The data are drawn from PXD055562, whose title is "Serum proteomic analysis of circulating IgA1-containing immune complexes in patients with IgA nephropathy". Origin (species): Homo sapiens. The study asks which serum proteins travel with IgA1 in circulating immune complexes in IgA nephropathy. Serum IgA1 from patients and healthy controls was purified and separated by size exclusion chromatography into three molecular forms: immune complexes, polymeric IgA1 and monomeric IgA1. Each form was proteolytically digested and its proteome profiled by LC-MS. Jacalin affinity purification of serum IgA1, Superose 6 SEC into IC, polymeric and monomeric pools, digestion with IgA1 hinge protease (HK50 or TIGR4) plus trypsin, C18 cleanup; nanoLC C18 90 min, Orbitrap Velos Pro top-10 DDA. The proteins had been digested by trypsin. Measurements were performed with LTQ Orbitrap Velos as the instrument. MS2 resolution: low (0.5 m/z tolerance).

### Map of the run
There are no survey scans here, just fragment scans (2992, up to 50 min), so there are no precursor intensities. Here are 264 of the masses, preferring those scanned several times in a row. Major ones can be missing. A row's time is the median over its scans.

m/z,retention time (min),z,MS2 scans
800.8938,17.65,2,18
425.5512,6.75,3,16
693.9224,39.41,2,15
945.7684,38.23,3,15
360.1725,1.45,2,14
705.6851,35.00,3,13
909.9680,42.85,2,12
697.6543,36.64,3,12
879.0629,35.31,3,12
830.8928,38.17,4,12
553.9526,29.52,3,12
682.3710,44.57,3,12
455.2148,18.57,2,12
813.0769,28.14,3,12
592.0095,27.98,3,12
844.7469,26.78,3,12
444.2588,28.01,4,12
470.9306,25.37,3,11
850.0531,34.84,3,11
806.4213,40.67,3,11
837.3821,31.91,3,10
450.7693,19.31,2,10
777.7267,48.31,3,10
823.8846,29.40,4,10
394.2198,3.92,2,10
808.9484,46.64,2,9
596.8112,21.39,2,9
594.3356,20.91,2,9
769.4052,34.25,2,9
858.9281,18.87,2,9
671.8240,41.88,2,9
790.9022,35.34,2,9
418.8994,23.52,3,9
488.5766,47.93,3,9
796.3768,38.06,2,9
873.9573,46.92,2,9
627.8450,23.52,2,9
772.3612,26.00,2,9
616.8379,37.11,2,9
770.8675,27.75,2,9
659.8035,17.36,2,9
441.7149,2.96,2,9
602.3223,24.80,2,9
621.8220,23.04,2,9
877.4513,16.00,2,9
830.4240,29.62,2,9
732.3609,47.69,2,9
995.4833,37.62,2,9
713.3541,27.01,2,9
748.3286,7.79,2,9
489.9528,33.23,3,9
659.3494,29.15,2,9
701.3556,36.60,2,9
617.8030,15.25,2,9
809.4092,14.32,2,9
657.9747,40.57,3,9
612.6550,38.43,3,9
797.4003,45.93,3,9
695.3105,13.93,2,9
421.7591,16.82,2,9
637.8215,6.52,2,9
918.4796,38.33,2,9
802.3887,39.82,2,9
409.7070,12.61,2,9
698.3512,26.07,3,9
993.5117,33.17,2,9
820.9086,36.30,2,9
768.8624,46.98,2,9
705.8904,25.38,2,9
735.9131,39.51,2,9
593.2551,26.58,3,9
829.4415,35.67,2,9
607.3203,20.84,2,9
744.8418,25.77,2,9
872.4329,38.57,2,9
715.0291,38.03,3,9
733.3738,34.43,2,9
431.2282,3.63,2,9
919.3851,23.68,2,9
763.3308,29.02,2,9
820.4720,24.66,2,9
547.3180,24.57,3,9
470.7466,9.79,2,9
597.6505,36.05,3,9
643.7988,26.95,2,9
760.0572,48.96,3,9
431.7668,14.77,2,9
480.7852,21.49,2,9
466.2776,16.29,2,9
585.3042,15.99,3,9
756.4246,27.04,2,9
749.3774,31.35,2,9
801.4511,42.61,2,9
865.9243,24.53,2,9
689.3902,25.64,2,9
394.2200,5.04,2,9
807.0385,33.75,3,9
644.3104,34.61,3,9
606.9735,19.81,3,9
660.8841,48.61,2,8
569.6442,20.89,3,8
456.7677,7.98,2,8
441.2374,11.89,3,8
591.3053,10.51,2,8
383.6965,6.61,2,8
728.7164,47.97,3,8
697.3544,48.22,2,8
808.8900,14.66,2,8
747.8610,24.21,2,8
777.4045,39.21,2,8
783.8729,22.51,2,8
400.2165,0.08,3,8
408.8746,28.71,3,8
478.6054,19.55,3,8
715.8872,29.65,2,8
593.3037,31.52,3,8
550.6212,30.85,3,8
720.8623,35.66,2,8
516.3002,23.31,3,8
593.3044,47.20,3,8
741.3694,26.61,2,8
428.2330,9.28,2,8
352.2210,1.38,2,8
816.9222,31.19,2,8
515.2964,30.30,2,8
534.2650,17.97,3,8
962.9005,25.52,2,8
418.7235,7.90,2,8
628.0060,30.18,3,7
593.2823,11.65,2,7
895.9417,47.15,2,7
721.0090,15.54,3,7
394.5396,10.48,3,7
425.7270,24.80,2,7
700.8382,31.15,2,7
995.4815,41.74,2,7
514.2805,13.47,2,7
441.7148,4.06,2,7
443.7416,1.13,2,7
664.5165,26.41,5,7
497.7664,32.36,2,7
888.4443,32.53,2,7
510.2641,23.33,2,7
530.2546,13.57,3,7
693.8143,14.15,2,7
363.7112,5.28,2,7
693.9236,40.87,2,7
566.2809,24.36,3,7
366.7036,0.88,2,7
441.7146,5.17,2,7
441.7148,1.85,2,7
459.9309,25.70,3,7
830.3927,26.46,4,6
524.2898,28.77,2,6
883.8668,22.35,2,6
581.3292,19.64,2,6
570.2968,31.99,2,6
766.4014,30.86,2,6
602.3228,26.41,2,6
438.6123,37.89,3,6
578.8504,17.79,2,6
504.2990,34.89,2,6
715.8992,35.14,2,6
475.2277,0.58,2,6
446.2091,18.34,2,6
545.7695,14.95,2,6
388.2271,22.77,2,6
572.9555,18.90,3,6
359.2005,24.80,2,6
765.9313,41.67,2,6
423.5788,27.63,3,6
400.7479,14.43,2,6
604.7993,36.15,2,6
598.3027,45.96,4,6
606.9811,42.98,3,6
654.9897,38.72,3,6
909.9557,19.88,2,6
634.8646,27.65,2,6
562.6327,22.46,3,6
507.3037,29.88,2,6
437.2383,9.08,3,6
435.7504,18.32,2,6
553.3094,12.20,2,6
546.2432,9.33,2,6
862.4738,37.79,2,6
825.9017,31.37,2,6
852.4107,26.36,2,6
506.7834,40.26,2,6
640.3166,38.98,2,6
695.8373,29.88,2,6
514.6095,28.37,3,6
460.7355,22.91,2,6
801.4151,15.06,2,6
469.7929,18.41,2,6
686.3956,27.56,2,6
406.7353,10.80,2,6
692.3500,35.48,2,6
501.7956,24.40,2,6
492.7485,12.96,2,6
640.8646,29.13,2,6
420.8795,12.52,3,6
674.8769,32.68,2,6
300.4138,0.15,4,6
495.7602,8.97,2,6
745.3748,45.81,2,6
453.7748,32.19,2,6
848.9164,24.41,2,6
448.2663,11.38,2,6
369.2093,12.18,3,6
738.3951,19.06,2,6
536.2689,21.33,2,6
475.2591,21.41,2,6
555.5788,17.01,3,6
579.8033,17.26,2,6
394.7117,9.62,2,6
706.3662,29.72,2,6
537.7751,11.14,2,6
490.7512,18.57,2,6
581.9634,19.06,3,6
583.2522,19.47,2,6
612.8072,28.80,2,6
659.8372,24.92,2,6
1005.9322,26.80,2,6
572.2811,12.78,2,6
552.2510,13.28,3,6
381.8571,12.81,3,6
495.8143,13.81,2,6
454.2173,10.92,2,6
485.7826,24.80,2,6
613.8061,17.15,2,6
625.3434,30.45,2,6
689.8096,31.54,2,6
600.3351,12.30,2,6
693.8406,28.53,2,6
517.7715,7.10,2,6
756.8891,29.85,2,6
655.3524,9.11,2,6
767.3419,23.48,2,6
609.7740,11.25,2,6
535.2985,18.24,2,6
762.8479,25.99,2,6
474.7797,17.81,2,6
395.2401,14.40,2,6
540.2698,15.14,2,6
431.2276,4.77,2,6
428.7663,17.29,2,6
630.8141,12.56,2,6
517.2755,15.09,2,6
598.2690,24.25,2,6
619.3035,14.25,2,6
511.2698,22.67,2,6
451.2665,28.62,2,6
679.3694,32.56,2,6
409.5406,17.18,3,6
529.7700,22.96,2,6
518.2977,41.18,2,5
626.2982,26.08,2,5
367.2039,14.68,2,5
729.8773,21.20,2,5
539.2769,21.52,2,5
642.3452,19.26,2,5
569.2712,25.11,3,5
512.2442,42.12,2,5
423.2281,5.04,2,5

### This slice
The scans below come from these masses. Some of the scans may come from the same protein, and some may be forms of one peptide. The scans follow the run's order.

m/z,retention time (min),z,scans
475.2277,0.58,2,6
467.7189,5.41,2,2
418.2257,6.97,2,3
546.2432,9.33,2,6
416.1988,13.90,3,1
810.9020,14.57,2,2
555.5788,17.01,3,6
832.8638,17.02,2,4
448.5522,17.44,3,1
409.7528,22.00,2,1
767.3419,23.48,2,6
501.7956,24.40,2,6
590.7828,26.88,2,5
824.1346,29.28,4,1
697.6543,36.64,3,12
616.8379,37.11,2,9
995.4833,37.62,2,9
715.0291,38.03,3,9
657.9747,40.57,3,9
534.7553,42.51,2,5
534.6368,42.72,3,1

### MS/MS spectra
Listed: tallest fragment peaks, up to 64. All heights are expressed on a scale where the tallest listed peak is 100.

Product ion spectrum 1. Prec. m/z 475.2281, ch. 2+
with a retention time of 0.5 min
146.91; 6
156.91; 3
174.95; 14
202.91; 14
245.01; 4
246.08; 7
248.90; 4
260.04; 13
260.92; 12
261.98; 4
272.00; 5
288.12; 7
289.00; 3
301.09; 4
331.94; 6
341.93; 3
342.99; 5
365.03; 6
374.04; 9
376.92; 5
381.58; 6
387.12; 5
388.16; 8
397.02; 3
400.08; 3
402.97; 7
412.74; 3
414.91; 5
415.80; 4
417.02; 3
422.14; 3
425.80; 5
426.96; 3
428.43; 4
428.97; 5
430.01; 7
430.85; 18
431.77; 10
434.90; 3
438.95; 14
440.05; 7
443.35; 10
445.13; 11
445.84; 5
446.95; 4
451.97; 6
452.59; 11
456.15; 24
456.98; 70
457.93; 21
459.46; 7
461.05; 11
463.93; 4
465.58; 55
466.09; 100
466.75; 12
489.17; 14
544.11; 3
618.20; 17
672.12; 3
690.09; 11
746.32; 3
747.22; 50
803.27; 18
Best candidate: SDEETQIK
Match confidence: 99%
What each peak is: 146.91 y1; 260.04 y2; 388.16 y3; 489.17 y4; 245.01 y4(2+); 618.20 y5; 747.22 y6; 374.04 y6(2+); 202.91 b2; 331.94 b3; 461.05 b4; 690.09 b6; 803.27 b7; 544.11 b5-18; 672.12 b6-18; 174.95 a2; 466.09 parent-18(2+)

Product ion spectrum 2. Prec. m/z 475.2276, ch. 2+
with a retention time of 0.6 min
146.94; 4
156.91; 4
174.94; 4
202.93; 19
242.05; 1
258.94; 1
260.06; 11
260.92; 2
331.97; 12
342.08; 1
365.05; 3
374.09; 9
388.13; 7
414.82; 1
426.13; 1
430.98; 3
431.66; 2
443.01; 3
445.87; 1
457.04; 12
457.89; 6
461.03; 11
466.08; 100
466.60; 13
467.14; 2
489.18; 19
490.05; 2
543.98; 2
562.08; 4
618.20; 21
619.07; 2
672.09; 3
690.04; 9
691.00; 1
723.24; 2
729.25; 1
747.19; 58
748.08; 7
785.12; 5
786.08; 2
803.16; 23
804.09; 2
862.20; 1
The same precursor as scan 1 and at about the same time. The peaks in common include scan 1's b7, y1, y2, y3, y4, y5, y6 and y6(2+).
Best candidate: SDEETQIK
Match confidence: 99%
What each peak is: 146.94 y1; 260.06 y2; 388.13 y3; 489.18 y4; 618.20 y5; 747.19 y6; 374.09 y6(2+); 202.93 b2; 331.97 b3; 461.03 b4; 562.08 b5; 690.04 b6; 803.16 b7; 365.05 y6-18(2+); 443.01 b4-18; 672.09 b6-18; 785.12 b7-18; 174.94 a2; 466.08 parent-18(2+); 490.05 y4 M+1; 619.07 y5 M+1; 691.00 b6 M+1; 748.08 y6 M+1; 786.08 b7-18 M+1; 804.09 b7 M+1

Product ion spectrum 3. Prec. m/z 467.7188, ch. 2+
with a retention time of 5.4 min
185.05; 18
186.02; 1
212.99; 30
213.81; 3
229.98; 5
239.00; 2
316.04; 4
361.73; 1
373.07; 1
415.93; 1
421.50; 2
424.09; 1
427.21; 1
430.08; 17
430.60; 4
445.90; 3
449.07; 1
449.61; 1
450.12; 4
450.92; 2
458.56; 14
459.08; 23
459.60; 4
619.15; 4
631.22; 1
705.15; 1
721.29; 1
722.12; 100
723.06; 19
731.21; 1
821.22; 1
Best candidate: LVCGDKDQG
Match confidence: 99%
What each peak is: 619.15 y6; 722.12 y7; 212.99 b2; 316.04 b3; 373.07 b4; 731.21 b7; 185.05 a2; 430.08 y4-17 or b8(2+); 458.56 parent-18(2+); 723.06 y7 M+1

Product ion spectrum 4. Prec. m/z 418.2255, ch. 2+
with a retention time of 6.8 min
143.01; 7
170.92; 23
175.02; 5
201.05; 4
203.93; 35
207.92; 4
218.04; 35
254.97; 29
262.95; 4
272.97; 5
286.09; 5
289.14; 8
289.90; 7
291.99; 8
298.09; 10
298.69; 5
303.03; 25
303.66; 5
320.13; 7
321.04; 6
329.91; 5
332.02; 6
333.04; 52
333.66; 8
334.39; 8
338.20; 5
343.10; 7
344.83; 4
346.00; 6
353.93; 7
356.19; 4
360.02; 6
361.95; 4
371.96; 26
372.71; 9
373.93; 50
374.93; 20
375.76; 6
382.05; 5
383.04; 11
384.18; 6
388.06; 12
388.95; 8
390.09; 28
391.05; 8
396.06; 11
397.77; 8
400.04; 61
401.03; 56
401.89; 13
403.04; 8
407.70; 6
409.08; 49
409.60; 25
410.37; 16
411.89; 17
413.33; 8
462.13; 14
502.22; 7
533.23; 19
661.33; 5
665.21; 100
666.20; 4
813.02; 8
Best candidate: AVYQAGAR
Match confidence: 99%
What each peak is: 175.02 y1; 303.03 y3; 373.93 y4; 502.22 y5; 665.21 y6; 333.04 y6(2+); 170.92 b2; 462.13 b4; 533.23 b5; 661.33 b7; 286.09 y3-17; 143.01 a2; 409.08 parent-18(2+); 666.20 y6 M+1

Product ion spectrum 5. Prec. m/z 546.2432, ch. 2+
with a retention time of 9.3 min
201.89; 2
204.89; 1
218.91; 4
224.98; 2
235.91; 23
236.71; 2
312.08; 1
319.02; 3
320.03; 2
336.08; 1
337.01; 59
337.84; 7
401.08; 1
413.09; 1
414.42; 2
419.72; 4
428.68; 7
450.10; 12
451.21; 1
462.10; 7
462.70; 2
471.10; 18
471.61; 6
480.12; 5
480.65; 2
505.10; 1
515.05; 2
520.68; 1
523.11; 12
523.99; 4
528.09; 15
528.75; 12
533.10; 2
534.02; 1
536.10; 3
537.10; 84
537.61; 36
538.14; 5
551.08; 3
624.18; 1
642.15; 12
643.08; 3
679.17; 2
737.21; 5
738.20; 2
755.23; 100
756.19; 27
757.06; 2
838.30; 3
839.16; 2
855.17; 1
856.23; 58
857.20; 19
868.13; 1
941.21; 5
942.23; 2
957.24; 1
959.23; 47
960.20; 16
Best candidate: SHSTQTLTCN
Match confidence: 99%
What each peak is: 235.91 y2; 337.01 y3; 450.10 y4; 551.08 y5; 642.15 b6; 755.23 b7; 856.23 b8; 428.68 b8(2+); 959.23 b9; 480.12 b9(2+); 218.91 y2-17; 319.02 y3-18; 533.10 y5-18; 523.11 b5-18; 737.21 b7-18; 838.30 b8-18; 941.21 b9-18; 471.10 b9-18(2+); 537.10 parent-18(2+); 451.21 y4 M+1; 523.99 b5-18 M+1; 643.08 b6 M+1; 756.19 b7 M+1; 839.16 b8-18 M+1; 857.20 b8 M+1; 960.20 b9 M+1

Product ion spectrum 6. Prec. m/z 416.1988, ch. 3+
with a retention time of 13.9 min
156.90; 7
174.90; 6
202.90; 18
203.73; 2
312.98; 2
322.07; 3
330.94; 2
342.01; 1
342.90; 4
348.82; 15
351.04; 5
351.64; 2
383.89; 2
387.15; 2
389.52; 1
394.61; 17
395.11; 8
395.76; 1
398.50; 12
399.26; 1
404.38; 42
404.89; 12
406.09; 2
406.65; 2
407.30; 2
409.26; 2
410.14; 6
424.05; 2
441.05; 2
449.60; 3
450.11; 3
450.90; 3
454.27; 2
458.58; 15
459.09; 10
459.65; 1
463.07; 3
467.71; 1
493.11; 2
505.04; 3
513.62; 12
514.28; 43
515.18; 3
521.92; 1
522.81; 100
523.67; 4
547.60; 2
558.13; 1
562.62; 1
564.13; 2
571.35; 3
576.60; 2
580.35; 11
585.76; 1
Best candidate: SDQQSHLEFR
Match confidence: 99%
What each peak is: 322.07 y2; 564.13 y4; 351.04 y5(2+); 394.61 y6(2+); 458.58 y7(2+); 522.81 y8(2+); 348.82 y8(3+); 580.35 y9(2+); 202.90 b2; 330.94 b3; 459.09 b4; 398.50 b7(2+); 463.07 b8(2+); 513.62 y8-18(2+); 312.98 b3-18; 441.05 b4-18

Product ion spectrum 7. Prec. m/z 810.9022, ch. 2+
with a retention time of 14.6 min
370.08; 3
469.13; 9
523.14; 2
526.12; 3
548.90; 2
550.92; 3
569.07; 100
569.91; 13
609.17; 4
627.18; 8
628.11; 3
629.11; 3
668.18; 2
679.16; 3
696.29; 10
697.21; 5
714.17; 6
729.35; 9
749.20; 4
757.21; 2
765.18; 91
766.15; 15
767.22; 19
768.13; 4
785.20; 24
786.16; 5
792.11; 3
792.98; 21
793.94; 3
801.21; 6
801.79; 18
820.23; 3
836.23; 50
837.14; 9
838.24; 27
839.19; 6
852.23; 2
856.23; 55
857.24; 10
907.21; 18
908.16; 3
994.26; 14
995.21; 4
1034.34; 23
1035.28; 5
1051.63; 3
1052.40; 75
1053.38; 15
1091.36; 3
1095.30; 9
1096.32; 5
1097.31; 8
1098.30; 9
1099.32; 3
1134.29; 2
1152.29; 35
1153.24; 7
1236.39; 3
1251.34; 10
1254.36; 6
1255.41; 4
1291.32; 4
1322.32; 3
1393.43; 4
Best candidate: VQAAVGTSAAPVPSDNH
Match confidence: 99%
What each peak is: 569.07 y5; 668.18 y6; 765.18 y7; 836.23 y8; 907.21 y9; 994.26 y10; 1095.30 y11; 1152.29 y12; 1251.34 y13; 1393.43 y15; 370.08 b4; 469.13 b5; 526.12 b6; 627.18 b7; 714.17 b8; 785.20 b9; 856.23 b10; 1052.40 b12; 1236.39 b14; 1134.29 y12-18; 609.17 b7-18; 696.29 b8-18; 767.22 b9-18; 838.24 b10-18; 1034.34 b12-18; 757.21 a9; 801.79 parent-18(2+); 569.91 y5 M+1; 628.11 b7 M+1; 766.15 y7 M+1; 786.16 b9 M+1; 837.14 y8 M+1; 857.24 b10 M+1; 908.16 y9 M+1; 995.21 y10 M+1; 1053.38 b12 M+1; 1096.32 y11 M+1; 1153.24 y12 M+1

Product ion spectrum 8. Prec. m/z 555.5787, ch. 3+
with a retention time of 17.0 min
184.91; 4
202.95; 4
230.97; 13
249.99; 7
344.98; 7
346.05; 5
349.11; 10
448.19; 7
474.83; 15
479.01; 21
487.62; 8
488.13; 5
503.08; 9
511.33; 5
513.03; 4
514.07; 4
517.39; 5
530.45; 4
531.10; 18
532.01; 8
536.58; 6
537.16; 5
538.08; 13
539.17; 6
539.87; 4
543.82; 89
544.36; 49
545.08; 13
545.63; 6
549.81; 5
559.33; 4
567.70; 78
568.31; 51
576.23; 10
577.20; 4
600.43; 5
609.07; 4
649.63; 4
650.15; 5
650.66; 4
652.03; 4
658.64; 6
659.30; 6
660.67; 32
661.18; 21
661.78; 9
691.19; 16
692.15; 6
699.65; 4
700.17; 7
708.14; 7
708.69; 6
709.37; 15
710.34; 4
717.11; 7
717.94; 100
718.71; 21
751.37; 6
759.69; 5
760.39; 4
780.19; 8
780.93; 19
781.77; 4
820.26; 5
Best candidate: DDNWGEKEDQVVCK
Match confidence: 99%
What each peak is: 249.99 y2; 349.11 y3; 448.19 y4; 576.23 y5; 691.19 y6; 820.26 y7; 474.83 y8(2+); 567.70 y10(2+); 660.67 y11(2+); 717.94 y12(2+); 230.97 b2; 344.98 b3; 531.10 b4; 717.11 b6; 487.62 b8(2+); 545.08 b9(2+); 759.69 b13(2+); 700.17 b6-17; 202.95 a2; 503.08 a4; 532.01 b4 M+1; 577.20 y5 M+1; 692.15 y6 M+1

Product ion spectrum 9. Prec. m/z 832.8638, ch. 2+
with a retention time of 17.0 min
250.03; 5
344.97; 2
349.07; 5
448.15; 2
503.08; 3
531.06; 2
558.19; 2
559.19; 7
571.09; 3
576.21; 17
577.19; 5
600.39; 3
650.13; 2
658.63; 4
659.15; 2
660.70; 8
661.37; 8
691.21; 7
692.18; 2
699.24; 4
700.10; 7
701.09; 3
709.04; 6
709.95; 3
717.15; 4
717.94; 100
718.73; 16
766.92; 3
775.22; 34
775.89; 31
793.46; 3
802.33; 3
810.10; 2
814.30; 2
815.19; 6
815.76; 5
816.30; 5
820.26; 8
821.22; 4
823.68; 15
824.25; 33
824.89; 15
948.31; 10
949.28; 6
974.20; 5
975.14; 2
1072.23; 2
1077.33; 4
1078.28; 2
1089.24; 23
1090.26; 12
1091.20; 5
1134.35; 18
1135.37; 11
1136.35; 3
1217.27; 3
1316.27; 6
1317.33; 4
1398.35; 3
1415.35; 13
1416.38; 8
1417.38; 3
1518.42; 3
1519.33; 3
Same neutral mass as scan 8, at another charge and at about the same time. Shared peaks include that scan's y2, y3, y4, y5, y6, y7, y11(2+) and y12(2+).
Best candidate: DDNWGEKEDQVVCK
Match confidence: 99%
What each peak is: 250.03 y2; 349.07 y3; 448.15 y4; 576.21 y5; 691.21 y6; 820.26 y7; 948.31 y8; 1077.33 y9; 1134.35 y10; 660.70 y11(2+); 717.94 y12(2+); 775.22 y13(2+); 344.97 b3; 531.06 b4; 717.15 b6; 974.20 b8; 1089.24 b9; 1217.27 b10; 1316.27 b11; 1415.35 b12; 1518.42 b13; 558.19 y5-18; 802.33 y7-18; 571.09 b5-17; 700.10 b6-17; 1072.23 b9-17; 1398.35 b12-17; 503.08 a4; 824.25 parent-18(2+); 577.19 y5 M+1; 692.18 y6 M+1; 701.09 b6-17 M+1; 821.22 y7 M+1; 949.28 y8 M+1; 975.14 b8 M+1; 1078.28 y9 M+1; 1090.26 b9 M+1; 1135.37 y10 M+1; 1317.33 b11 M+1; 1416.38 b12 M+1; 1519.33 b13 M+1

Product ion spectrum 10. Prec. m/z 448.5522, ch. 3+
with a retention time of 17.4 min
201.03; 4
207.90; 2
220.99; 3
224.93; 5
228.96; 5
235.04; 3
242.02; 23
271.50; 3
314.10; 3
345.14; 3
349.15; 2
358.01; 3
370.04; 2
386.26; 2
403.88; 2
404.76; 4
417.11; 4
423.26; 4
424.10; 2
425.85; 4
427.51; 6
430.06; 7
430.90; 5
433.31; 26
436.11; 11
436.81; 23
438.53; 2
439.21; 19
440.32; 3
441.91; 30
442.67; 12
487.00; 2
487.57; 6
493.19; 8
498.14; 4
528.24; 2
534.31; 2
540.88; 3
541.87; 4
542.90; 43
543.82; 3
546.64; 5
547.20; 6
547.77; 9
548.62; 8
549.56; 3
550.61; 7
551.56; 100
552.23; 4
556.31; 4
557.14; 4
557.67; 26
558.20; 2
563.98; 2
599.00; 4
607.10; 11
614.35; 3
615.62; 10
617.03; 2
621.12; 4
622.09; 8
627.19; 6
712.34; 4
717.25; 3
Best candidate: LQQCPFEDHVK
Match confidence: 99%
What each peak is: 436.11 y7(2+); 551.56 y9(2+); 615.62 y10(2+); 242.02 b2; 717.25 b6; 542.90 y9-18(2+)

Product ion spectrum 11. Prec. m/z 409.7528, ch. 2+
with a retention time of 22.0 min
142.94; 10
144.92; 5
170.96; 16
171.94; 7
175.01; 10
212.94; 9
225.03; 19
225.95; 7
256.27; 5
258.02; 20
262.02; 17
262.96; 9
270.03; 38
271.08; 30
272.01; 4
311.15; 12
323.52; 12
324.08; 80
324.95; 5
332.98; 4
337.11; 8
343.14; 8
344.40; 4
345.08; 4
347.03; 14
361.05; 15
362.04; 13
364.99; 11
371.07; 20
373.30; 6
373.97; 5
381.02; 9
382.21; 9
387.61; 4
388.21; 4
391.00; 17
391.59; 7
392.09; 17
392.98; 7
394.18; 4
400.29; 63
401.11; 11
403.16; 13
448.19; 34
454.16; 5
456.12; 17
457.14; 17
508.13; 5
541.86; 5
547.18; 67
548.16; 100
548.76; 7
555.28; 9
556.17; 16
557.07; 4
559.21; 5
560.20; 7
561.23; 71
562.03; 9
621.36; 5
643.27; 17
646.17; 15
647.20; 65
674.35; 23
Best candidate: SGLLTSLK
Match confidence: 95%
What each peak is: 347.03 y3; 448.19 y4; 561.23 y5; 674.35 y6; 144.92 b2; 258.02 b3; 371.07 b4; 559.21 b6; 454.16 b5-18; 343.14 a4; 400.29 parent-18(2+); 562.03 y5 M+1

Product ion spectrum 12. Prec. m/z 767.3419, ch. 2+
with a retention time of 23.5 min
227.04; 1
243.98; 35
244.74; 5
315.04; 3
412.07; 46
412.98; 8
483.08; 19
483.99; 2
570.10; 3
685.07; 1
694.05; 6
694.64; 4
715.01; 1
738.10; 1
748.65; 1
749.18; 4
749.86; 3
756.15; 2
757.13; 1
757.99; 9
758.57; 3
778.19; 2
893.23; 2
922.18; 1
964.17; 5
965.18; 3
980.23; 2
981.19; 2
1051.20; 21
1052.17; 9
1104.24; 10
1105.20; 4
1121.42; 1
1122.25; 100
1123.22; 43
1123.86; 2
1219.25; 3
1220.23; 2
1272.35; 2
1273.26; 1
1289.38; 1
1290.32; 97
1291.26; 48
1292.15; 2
Best candidate: LSCSYSHWSAPAPQ
Match confidence: 99%
What each peak is: 243.98 y2; 315.04 y3; 412.07 y4; 483.08 y5; 570.10 y6; 756.15 y7; 893.23 y8; 980.23 y9; 778.19 b7; 964.17 b8; 1051.20 b9; 1122.25 b10; 1219.25 b11; 1290.32 b12; 1104.24 b10-18; 1272.35 b12-18; 757.99 parent-18(2+); 412.98 y4 M+1; 483.99 y5 M+1; 965.18 b8 M+1; 981.19 y9 M+1; 1052.17 b9 M+1; 1105.20 b10-18 M+1; 1123.22 b10 M+1; 1220.23 b11 M+1; 1273.26 b12-18 M+1; 1291.26 b12 M+1

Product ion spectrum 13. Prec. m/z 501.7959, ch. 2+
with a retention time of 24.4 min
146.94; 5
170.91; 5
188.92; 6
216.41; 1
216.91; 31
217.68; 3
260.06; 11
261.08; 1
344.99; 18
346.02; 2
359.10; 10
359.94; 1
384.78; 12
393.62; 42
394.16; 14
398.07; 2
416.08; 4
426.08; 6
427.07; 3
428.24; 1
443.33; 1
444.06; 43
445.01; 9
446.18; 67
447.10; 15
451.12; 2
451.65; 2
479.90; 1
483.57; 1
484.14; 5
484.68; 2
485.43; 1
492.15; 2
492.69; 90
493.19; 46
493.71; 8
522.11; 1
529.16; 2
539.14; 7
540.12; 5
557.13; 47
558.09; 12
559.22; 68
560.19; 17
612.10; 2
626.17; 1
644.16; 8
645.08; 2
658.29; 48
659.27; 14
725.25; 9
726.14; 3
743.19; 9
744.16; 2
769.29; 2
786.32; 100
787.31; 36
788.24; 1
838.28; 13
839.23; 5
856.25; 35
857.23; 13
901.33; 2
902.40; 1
Best candidate: TDQVLSVLK
Match confidence: 99%
What each peak is: 146.94 y1; 260.06 y2; 359.10 y3; 446.18 y4; 559.22 y5; 658.29 y6; 786.32 y7; 393.62 y7(2+); 901.33 y8; 216.91 b2; 344.99 b3; 444.06 b4; 557.13 b5; 644.16 b6; 743.19 b7; 856.25 b8; 769.29 y7-17; 384.78 y7-18(2+); 426.08 b4-18; 539.14 b5-18; 725.25 b7-18; 838.28 b8-18; 188.92 a2; 416.08 a4; 492.69 parent-18(2+); 359.94 y3 M+1; 445.01 b4 M+1; 447.10 y4 M+1; 558.09 b5 M+1; 560.19 y5 M+1; 645.08 b6 M+1; 659.27 y6 M+1; 744.16 b7 M+1; 787.31 y7 M+1; 857.23 b8 M+1; 902.40 y8 M+1

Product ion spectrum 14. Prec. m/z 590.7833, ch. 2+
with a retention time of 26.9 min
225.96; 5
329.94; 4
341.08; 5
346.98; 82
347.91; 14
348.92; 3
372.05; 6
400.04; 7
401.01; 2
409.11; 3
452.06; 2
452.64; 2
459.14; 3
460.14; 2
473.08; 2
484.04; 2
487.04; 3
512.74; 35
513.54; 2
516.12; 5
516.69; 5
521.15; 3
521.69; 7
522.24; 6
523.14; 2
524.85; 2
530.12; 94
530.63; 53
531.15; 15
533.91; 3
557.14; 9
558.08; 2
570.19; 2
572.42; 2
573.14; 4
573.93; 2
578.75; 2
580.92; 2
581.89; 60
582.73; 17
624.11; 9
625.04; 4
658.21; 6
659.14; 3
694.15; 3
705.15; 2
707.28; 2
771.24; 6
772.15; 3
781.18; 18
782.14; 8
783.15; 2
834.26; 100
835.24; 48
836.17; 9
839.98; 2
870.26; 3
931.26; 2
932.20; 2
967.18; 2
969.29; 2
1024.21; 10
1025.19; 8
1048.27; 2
Best candidate: GVGWSHPLPQC
Match confidence: 99%
What each peak is: 346.98 y3; 557.14 y5; 694.15 y6; 781.18 y7; 484.04 y8(2+); 1024.21 y9; 512.74 y9(2+); 400.04 b4; 487.04 b5; 624.11 b6; 834.26 b8; 931.26 b9; 530.12 b10(2+); 329.94 y3-17; 372.05 a4; 581.89 parent-18(2+); 401.01 b4 M+1; 558.08 y5 M+1; 625.04 b6 M+1; 782.14 y7 M+1; 835.24 b8 M+1; 1025.19 y9 M+1

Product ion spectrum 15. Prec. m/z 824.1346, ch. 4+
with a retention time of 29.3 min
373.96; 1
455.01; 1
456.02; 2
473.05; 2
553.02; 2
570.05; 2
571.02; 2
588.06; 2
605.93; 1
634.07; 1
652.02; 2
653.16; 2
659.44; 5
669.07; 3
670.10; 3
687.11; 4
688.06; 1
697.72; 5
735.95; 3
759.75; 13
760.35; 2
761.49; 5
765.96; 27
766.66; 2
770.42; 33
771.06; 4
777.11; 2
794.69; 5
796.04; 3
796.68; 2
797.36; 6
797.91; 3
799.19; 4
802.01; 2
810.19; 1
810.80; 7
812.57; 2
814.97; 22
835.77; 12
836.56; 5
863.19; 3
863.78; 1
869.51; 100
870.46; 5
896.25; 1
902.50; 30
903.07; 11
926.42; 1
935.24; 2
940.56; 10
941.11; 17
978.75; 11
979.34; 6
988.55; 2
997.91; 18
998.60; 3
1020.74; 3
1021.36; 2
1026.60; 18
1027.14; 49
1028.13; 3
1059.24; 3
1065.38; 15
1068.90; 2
Best candidate: unknown

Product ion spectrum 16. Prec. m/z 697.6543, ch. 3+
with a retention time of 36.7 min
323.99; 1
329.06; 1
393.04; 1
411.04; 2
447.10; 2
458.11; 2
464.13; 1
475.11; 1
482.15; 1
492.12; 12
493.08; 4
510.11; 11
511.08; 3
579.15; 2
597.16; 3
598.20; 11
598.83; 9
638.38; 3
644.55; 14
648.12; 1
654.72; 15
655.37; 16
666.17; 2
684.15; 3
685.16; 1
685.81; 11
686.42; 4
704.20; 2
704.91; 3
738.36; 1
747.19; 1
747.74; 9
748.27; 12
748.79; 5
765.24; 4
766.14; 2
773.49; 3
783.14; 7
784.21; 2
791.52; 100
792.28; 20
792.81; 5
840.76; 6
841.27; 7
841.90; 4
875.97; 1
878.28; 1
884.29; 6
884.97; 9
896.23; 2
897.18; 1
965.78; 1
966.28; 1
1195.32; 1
Best candidate: GCYSVSSVLPGCAEPWNHGK
Match confidence: 90%
What each peak is: 598.20 y11(2+); 654.72 y12(2+); 748.27 y14(2+); 791.52 y15(2+); 840.76 y16(2+); 884.29 y17(2+); 644.55 y18(3+); 411.04 b4; 510.11 b5; 597.16 b6; 684.15 b7; 783.14 b8; 492.12 b5-18; 579.15 b6-18; 765.24 b8-18; 493.08 b5-18 M+1; 511.08 b5 M+1; 685.16 b7 M+1; 766.14 b8-18 M+1; 784.21 b8 M+1

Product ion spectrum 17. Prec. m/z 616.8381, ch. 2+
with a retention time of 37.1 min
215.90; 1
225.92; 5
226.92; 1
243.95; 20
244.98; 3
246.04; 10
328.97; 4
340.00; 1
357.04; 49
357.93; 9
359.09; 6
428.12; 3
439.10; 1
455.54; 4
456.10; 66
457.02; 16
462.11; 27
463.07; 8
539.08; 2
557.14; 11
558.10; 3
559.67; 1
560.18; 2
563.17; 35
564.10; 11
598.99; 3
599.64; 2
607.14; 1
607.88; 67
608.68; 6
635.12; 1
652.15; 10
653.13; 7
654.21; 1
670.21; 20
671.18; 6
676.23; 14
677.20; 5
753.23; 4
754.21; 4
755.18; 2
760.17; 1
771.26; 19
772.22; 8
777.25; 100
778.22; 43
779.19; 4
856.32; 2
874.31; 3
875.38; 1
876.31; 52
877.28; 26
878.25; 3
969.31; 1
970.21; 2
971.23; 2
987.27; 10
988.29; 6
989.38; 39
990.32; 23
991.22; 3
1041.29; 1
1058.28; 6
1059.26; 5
Best candidate: NELVTLTCLAR
Match confidence: 99%
What each peak is: 246.04 y2; 359.09 y3; 462.11 y4; 563.17 y5; 676.23 y6; 777.25 y7; 876.31 y8; 989.38 y9; 243.95 b2; 357.04 b3; 456.10 b4; 557.14 b5; 670.21 b6; 771.26 b7; 874.31 b8; 987.27 b9; 1058.28 b10; 225.92 b2-18; 340.00 b3-17; 439.10 b4-17; 652.15 b6-18; 753.23 b7-18; 754.21 b7-17; 856.32 b8-18; 328.97 a3; 428.12 a4; 607.88 parent-18(2+); 357.93 b3 M+1; 457.02 b4 M+1; 463.07 y4 M+1; 558.10 b5 M+1; 564.10 y5 M+1; 671.18 b6 M+1; 677.20 y6 M+1; 755.18 b7-17 M+1; 772.22 b7 M+1; 778.22 y7 M+1; 875.38 b8 M+1; 877.28 y8 M+1; 988.29 b9 M+1; 990.32 y9 M+1; 1059.26 b10 M+1

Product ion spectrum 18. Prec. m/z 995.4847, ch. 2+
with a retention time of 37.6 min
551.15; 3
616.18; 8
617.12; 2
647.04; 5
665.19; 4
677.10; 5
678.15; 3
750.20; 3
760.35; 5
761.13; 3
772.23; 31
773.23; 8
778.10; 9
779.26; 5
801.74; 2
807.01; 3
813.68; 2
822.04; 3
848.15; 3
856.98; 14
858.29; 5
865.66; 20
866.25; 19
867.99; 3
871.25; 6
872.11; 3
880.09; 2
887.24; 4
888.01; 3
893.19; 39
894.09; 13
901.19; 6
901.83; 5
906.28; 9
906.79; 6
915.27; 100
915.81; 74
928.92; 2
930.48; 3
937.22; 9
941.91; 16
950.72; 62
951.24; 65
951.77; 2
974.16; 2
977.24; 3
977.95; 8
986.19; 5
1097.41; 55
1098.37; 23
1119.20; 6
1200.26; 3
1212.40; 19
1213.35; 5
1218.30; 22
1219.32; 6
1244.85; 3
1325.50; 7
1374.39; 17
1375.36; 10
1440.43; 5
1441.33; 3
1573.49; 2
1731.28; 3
Best candidate: SEFWDLDPEVRPTSAVAA
Match confidence: 99%
What each peak is: 616.18 y7; 772.23 y8; 871.25 y9; 1097.41 y11; 1212.40 y12; 1325.50 y13; 813.68 y15(2+); 887.24 y16(2+); 665.19 b5; 778.10 b6; 893.19 b7; 1119.20 b9; 1218.30 b10; 1374.39 b11; 865.66 b15(2+); 915.27 b16(2+); 950.72 b17(2+); 647.04 b5-18; 1200.26 b10-18; 906.28 b16-18(2+); 941.91 b17-18(2+); 750.20 a6; 617.12 y7 M+1; 773.23 y8 M+1; 779.26 b6 M+1; 872.11 y9 M+1; 894.09 b7 M+1; 1098.37 y11 M+1; 1213.35 y12 M+1; 1219.32 b10 M+1; 1375.36 b11 M+1

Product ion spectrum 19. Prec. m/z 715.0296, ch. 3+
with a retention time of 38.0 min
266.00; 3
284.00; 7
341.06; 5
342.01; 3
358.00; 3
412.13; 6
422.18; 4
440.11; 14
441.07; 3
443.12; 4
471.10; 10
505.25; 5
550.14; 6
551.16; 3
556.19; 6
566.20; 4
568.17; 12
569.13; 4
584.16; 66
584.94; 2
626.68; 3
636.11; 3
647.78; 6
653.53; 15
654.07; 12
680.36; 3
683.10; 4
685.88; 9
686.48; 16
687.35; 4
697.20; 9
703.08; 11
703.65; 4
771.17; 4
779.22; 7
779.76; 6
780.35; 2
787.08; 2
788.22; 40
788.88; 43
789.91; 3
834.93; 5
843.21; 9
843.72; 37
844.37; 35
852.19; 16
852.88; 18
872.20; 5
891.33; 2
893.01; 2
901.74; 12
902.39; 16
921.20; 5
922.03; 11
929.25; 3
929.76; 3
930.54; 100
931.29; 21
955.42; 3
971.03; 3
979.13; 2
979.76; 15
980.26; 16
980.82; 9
Best candidate: SPVGVQPILNEHTFCVGMSK
Match confidence: 99%
What each peak is: 788.88 y14(2+); 902.39 y16(2+); 930.54 y17(2+); 980.26 y18(2+); 654.07 y18(3+); 341.06 b4; 440.11 b5; 955.42 b18(2+); 568.17 b6 or b11(2+); 441.07 b5 M+1

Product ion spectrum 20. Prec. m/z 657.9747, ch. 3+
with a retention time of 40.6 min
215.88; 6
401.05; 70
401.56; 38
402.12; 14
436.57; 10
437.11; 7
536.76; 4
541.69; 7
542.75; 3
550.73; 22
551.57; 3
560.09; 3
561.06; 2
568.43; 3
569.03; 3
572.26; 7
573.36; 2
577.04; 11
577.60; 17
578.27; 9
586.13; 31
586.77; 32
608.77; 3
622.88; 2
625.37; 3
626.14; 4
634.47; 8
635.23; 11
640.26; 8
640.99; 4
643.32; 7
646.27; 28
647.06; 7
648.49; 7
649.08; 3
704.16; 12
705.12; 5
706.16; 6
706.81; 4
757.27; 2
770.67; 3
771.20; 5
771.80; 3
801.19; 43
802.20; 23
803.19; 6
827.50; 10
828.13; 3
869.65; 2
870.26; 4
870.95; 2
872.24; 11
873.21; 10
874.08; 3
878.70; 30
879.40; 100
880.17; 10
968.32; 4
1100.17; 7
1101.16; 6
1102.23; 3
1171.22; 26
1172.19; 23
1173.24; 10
Best candidate: SQCLEDHTWAPPFPICK
Match confidence: 99%
What each peak is: 704.16 y6; 801.19 y7; 401.05 y7(2+); 872.24 y8; 436.57 y8(2+); 706.16 y12(2+); 770.67 y13(2+); 827.50 y14(2+); 879.40 y15(2+); 215.88 b2; 1100.17 b9; 550.73 b9(2+); 1171.22 b10; 586.13 b10(2+); 635.23 b11(2+); 577.04 b10-18(2+); 640.26 y11-17(2+) or y11-18(2+); 705.12 y6 M+1; 802.20 y7 M+1; 1101.16 b9 M+1; 1172.19 b10 M+1

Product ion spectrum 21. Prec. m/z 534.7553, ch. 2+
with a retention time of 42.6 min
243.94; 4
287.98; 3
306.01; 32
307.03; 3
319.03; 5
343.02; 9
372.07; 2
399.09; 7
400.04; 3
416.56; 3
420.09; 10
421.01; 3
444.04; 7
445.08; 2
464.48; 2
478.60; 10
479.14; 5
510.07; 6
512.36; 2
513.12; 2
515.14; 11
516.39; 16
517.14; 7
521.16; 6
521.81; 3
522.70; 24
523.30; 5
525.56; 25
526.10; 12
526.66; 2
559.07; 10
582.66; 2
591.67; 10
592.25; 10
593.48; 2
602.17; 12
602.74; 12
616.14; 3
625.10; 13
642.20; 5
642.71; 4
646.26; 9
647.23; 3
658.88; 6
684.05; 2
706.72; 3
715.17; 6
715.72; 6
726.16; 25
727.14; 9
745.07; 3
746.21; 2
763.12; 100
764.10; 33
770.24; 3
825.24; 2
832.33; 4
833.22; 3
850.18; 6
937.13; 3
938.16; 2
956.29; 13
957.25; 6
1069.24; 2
Best candidate: GWVTDGFSSL
Match confidence: 99%
What each peak is: 306.01 y3; 510.07 y5; 625.10 y6; 726.16 y7; 825.24 y8; 243.94 b2; 343.02 b3; 444.04 b4; 559.07 b5; 616.14 b6; 763.12 b7; 850.18 b8; 287.98 y3-18; 525.56 parent-18(2+); 445.08 b4 M+1; 727.14 y7 M+1; 764.10 b7 M+1

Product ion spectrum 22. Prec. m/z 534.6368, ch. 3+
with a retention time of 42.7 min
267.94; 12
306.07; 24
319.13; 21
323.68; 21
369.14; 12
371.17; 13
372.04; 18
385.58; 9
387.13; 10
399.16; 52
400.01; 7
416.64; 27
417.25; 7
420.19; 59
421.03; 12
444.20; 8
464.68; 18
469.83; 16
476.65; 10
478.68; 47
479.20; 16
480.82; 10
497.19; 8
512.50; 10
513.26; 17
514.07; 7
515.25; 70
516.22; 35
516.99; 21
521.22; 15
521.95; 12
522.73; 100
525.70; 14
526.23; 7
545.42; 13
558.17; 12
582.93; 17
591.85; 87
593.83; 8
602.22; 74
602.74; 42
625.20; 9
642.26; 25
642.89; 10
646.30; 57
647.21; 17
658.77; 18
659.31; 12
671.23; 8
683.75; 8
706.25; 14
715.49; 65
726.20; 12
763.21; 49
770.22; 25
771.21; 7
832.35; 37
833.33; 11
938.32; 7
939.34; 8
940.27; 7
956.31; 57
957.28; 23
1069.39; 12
Best candidate: ATLINEQWLLTTAK
Match confidence: 99%
What each peak is: 319.13 y3; 420.19 y4; 646.30 y6; 323.68 y6(2+); 832.35 y7; 416.64 y7(2+); 480.82 y8(2+); 545.42 y9(2+); 602.22 y10(2+); 658.77 y11(2+); 715.49 y12(2+); 399.16 b4; 513.26 b5; 642.26 b6; 770.22 b7; 385.58 b7(2+); 956.31 b8; 478.68 b8(2+); 1069.39 b9; 591.85 b10(2+); 515.25 y5-18; 625.20 b6-17; 938.32 b8-18; 939.34 b8-17; 469.83 b8-18(2+); 526.23 b9-18(2+); 582.93 b10-18(2+); 683.75 b12-18(2+); 371.17 a4; 400.01 b4 M+1; 421.03 y4 M+1; 514.07 b5 M+1; 647.21 y6 M+1; 771.21 b7 M+1; 833.33 y7 M+1; 957.28 b8 M+1

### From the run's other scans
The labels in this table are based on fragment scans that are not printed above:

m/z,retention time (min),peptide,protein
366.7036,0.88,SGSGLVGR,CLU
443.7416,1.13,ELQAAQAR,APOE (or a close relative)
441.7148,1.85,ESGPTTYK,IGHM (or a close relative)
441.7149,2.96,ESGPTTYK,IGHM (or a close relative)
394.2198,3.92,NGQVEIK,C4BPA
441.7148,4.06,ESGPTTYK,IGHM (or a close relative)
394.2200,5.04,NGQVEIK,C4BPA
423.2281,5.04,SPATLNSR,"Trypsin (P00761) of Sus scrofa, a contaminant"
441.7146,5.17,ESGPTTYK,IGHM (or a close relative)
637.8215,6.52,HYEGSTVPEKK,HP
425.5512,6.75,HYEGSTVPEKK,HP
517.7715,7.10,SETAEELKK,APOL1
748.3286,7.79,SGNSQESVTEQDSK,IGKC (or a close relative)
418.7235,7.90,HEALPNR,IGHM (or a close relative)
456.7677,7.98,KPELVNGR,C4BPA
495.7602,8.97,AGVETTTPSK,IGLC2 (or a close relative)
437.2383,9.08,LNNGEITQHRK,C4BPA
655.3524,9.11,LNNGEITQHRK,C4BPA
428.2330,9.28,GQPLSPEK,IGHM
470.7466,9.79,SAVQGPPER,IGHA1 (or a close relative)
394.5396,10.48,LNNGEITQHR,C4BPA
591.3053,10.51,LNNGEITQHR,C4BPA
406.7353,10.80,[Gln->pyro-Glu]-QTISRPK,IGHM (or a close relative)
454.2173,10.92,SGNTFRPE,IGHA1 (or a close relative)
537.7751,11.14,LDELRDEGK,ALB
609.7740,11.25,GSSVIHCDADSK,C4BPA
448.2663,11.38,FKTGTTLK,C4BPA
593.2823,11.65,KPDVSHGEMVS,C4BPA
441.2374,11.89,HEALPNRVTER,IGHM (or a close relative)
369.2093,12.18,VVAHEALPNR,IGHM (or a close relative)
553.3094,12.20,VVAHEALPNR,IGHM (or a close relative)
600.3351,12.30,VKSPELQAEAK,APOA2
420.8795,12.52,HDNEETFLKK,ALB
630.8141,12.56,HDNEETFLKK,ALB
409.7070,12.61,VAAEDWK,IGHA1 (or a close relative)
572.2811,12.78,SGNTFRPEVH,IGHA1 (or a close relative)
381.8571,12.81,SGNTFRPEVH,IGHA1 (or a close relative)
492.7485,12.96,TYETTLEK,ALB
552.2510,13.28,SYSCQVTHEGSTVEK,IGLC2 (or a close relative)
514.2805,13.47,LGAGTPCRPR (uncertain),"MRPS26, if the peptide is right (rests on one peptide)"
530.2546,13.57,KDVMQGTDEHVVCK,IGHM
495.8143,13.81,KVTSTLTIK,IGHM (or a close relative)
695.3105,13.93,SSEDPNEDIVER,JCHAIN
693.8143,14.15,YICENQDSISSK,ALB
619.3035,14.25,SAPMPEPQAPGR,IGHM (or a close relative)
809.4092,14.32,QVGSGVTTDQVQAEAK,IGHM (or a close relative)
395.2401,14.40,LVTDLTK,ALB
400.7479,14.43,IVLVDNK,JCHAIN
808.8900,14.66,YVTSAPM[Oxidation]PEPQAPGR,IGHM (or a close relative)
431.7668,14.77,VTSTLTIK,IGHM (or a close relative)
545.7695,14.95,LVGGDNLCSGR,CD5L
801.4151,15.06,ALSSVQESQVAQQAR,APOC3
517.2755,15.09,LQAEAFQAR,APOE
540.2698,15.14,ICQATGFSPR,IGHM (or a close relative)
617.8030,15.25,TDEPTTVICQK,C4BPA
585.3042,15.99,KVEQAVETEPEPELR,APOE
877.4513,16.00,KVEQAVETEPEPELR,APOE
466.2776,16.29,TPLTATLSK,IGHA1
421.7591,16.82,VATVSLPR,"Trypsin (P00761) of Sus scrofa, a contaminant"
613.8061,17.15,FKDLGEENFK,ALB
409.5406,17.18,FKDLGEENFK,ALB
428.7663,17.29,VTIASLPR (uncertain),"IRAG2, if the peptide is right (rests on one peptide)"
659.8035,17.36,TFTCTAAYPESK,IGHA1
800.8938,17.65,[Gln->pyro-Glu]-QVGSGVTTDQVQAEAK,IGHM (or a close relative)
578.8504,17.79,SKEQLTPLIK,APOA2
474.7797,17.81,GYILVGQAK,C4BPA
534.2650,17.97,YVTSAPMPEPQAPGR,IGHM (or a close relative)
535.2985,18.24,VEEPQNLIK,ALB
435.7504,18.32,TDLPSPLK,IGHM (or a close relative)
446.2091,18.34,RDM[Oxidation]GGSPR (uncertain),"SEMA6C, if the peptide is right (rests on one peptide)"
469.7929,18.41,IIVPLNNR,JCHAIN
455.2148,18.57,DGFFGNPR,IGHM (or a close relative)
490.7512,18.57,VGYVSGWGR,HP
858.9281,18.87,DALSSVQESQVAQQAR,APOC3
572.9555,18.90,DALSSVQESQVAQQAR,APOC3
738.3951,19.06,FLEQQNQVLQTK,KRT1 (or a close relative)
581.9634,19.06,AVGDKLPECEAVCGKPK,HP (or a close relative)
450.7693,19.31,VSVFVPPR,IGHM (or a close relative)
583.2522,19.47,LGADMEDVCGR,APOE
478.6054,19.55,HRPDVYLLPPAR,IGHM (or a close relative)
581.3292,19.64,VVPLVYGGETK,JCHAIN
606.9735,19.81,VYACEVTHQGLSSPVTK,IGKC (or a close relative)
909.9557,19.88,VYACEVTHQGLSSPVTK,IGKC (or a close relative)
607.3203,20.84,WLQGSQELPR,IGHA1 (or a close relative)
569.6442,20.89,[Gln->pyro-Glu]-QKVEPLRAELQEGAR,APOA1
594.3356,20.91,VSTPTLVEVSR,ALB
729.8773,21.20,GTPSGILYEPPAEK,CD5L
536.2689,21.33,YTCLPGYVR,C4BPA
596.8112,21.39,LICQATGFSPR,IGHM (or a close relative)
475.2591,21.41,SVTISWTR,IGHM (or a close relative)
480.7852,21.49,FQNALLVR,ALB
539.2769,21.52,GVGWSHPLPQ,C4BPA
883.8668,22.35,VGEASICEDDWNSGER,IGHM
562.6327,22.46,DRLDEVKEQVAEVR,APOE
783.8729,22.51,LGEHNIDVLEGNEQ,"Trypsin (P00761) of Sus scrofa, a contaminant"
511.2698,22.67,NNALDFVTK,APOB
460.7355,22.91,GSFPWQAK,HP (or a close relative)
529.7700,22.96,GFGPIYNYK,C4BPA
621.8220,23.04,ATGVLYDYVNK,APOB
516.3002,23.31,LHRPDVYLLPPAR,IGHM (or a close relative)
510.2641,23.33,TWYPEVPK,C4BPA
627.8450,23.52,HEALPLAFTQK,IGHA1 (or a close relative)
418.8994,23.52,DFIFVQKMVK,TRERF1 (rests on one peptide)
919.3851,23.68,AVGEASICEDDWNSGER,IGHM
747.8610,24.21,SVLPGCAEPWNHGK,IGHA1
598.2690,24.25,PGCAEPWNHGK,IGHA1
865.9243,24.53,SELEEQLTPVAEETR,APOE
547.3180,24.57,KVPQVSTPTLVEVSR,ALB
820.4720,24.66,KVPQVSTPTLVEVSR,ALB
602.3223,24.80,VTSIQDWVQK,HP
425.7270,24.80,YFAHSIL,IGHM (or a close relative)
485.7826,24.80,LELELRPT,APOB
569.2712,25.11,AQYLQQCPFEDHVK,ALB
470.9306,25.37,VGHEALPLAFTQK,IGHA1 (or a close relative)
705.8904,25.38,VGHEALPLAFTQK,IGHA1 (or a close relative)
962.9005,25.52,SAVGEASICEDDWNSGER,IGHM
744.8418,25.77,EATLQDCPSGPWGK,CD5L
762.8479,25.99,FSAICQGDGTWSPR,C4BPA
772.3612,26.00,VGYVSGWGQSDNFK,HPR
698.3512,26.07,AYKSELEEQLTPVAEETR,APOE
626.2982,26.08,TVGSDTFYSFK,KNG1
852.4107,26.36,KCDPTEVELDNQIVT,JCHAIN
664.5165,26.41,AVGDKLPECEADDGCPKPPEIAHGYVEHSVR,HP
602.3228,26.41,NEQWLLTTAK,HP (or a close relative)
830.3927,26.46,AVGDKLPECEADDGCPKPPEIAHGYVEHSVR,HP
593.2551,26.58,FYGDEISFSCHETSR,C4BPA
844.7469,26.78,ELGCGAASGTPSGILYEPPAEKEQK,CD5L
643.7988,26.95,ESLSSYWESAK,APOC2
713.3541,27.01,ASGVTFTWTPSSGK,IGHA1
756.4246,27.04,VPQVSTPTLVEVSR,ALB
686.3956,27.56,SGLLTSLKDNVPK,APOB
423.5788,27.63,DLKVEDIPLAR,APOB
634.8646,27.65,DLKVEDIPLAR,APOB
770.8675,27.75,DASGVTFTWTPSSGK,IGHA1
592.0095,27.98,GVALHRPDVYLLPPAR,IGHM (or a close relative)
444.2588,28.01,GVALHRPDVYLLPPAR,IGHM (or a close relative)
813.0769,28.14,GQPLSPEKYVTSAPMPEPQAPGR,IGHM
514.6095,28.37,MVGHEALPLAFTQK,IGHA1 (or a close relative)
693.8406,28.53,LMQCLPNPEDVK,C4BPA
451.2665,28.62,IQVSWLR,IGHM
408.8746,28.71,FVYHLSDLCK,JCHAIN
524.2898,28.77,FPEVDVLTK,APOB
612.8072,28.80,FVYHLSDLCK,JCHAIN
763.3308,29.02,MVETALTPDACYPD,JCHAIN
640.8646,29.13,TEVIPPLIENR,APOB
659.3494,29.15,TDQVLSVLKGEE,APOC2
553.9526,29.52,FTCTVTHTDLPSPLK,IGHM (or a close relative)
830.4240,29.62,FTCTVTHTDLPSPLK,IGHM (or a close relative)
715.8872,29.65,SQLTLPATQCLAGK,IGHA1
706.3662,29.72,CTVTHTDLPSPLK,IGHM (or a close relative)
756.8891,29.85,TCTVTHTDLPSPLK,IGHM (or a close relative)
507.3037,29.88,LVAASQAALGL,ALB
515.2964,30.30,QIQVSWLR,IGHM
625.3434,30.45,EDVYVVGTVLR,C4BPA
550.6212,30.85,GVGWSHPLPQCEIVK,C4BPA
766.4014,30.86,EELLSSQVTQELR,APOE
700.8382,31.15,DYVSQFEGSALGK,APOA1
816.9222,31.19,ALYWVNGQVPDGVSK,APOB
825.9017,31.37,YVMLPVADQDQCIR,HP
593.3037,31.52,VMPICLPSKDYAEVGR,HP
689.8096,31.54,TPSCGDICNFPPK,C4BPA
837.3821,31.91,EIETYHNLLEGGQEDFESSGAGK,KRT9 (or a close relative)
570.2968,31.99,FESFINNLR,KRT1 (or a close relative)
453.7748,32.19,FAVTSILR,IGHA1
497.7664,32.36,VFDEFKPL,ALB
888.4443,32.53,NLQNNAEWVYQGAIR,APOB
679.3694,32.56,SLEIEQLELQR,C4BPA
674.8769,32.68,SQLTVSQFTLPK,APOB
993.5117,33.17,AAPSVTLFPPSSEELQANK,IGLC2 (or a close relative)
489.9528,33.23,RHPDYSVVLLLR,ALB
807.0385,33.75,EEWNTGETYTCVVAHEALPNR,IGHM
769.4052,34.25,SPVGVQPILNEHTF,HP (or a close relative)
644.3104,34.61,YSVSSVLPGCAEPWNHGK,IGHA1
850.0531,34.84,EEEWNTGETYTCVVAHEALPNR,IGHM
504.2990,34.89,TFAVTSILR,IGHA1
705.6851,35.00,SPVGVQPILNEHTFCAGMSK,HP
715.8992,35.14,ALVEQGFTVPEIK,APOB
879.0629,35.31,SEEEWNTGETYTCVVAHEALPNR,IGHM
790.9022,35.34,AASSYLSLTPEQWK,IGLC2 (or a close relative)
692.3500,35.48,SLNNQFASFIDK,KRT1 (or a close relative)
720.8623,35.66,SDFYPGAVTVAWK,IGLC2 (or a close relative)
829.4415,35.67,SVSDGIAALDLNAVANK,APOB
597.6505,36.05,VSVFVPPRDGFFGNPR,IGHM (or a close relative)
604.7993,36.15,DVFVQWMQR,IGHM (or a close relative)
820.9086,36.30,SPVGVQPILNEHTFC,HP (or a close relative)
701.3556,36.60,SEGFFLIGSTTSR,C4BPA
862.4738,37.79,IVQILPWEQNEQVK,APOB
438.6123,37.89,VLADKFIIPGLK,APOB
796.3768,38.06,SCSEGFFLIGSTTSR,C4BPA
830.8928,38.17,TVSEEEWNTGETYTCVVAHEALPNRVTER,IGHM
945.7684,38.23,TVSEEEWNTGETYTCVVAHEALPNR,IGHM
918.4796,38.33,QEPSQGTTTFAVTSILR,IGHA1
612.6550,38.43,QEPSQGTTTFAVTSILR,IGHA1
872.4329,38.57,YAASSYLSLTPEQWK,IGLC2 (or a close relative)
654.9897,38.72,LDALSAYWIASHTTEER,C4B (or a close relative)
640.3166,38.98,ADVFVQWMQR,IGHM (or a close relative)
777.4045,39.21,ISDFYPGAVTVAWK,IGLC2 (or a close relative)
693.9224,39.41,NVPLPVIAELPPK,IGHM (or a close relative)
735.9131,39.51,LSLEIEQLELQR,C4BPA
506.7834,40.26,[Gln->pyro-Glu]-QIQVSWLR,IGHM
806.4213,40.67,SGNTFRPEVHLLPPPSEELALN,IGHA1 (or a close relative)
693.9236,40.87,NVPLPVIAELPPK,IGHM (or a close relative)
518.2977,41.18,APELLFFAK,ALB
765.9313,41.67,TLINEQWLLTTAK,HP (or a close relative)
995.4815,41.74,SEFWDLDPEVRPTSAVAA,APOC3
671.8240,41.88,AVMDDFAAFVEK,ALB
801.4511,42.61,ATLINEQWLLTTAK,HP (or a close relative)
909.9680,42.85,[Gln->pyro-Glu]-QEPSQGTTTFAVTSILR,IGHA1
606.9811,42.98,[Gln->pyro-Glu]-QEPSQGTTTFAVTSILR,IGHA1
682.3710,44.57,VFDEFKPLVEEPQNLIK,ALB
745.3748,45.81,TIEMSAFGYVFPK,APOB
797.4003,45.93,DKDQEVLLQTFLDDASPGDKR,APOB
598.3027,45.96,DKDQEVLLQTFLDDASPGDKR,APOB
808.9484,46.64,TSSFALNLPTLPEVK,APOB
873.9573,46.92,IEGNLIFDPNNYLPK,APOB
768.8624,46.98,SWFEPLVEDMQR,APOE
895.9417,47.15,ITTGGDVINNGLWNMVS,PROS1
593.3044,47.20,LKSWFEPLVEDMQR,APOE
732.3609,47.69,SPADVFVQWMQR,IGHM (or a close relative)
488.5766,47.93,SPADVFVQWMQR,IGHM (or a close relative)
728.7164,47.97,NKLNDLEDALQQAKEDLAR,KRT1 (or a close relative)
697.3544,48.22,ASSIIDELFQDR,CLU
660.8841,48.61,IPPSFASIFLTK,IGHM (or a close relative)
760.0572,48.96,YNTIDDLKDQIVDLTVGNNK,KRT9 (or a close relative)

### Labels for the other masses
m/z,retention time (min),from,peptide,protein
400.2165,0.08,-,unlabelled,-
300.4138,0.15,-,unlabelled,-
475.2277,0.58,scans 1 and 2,SDEETQIK,APOB
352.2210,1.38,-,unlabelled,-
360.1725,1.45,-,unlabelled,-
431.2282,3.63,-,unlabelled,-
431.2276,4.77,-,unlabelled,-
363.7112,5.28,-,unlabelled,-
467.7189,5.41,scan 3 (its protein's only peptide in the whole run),LVCGDKDQG,APOC4 (rests on one peptide)
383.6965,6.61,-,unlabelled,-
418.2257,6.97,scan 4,AVYQAGAR,APOE
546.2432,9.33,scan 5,SHSTQTLTCN,C4BPA
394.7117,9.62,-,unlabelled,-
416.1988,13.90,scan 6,SDQQSHLEFR,PROS1
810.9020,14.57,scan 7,VQAAVGTSAAPVPSDNH,APOE
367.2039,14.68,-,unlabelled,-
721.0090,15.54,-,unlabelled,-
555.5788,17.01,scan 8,DDNWGEKEDQVVCK,CD5L
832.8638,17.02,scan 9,DDNWGEKEDQVVCK,CD5L
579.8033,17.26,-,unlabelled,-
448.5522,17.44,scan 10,LQQCPFEDHVK,ALB
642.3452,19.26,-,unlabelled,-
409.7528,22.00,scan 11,SGLLTSLK,APOB
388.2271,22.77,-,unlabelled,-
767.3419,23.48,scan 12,LSCSYSHWSAPAPQ,C4BPA
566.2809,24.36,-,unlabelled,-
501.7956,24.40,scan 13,TDQVLSVLK,APOC2
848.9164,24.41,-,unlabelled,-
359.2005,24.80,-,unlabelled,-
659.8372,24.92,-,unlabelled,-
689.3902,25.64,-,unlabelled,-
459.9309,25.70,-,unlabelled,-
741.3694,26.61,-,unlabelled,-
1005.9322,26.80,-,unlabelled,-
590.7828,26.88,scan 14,GVGWSHPLPQC,C4BPA
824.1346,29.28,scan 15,unlabelled,-
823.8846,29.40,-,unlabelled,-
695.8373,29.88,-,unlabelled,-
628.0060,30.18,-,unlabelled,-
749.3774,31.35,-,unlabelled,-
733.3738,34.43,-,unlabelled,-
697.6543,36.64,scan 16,GCYSVSSVLPGCAEPWNHGK,IGHA1
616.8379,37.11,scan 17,NELVTLTCLAR,IGHA1 (or a close relative)
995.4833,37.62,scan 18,SEFWDLDPEVRPTSAVAA,APOC3
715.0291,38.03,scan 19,SPVGVQPILNEHTFCVGMSK,HPR
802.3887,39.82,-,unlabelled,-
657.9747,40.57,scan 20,SQCLEDHTWAPPFPICK,C4BPB
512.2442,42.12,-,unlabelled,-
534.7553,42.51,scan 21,GWVTDGFSSL,APOC3
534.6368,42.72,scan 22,ATLINEQWLLTTAK,HP (or a close relative)
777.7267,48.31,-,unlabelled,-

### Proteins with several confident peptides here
- Scans 1, 2 and 11: 2 peptides of Apolipoprotein B-100 (APOB, P04114). These scans cover residues 4048-4055 and 4064-4071 of its 4563 residues.
- Scans 4 and 7: 2 peptides of Apolipoprotein E (APOE, P02649). These scans cover residues 178-185 and 301-317 of its 317 residues.
- Scans 5, 12 and 14: 3 peptides of C4b-binding protein alpha chain (C4BPA, P04003). These scans cover residues 88-97, 160-170 and 466-479 of its 597 residues.
- Scans 16 and 17: 2 peptides of Immunoglobulin heavy constant alpha 1 (IGHA1, P01876). These scans cover residues 181-200 and 243-253 of its 398 residues. 1 of the peptides could also come from a close relative.
- Scans 18 and 21: 2 peptides of Apolipoprotein C-III (APOC3, P02656). These scans cover residues 61-70 and 82-99 of its 99 residues.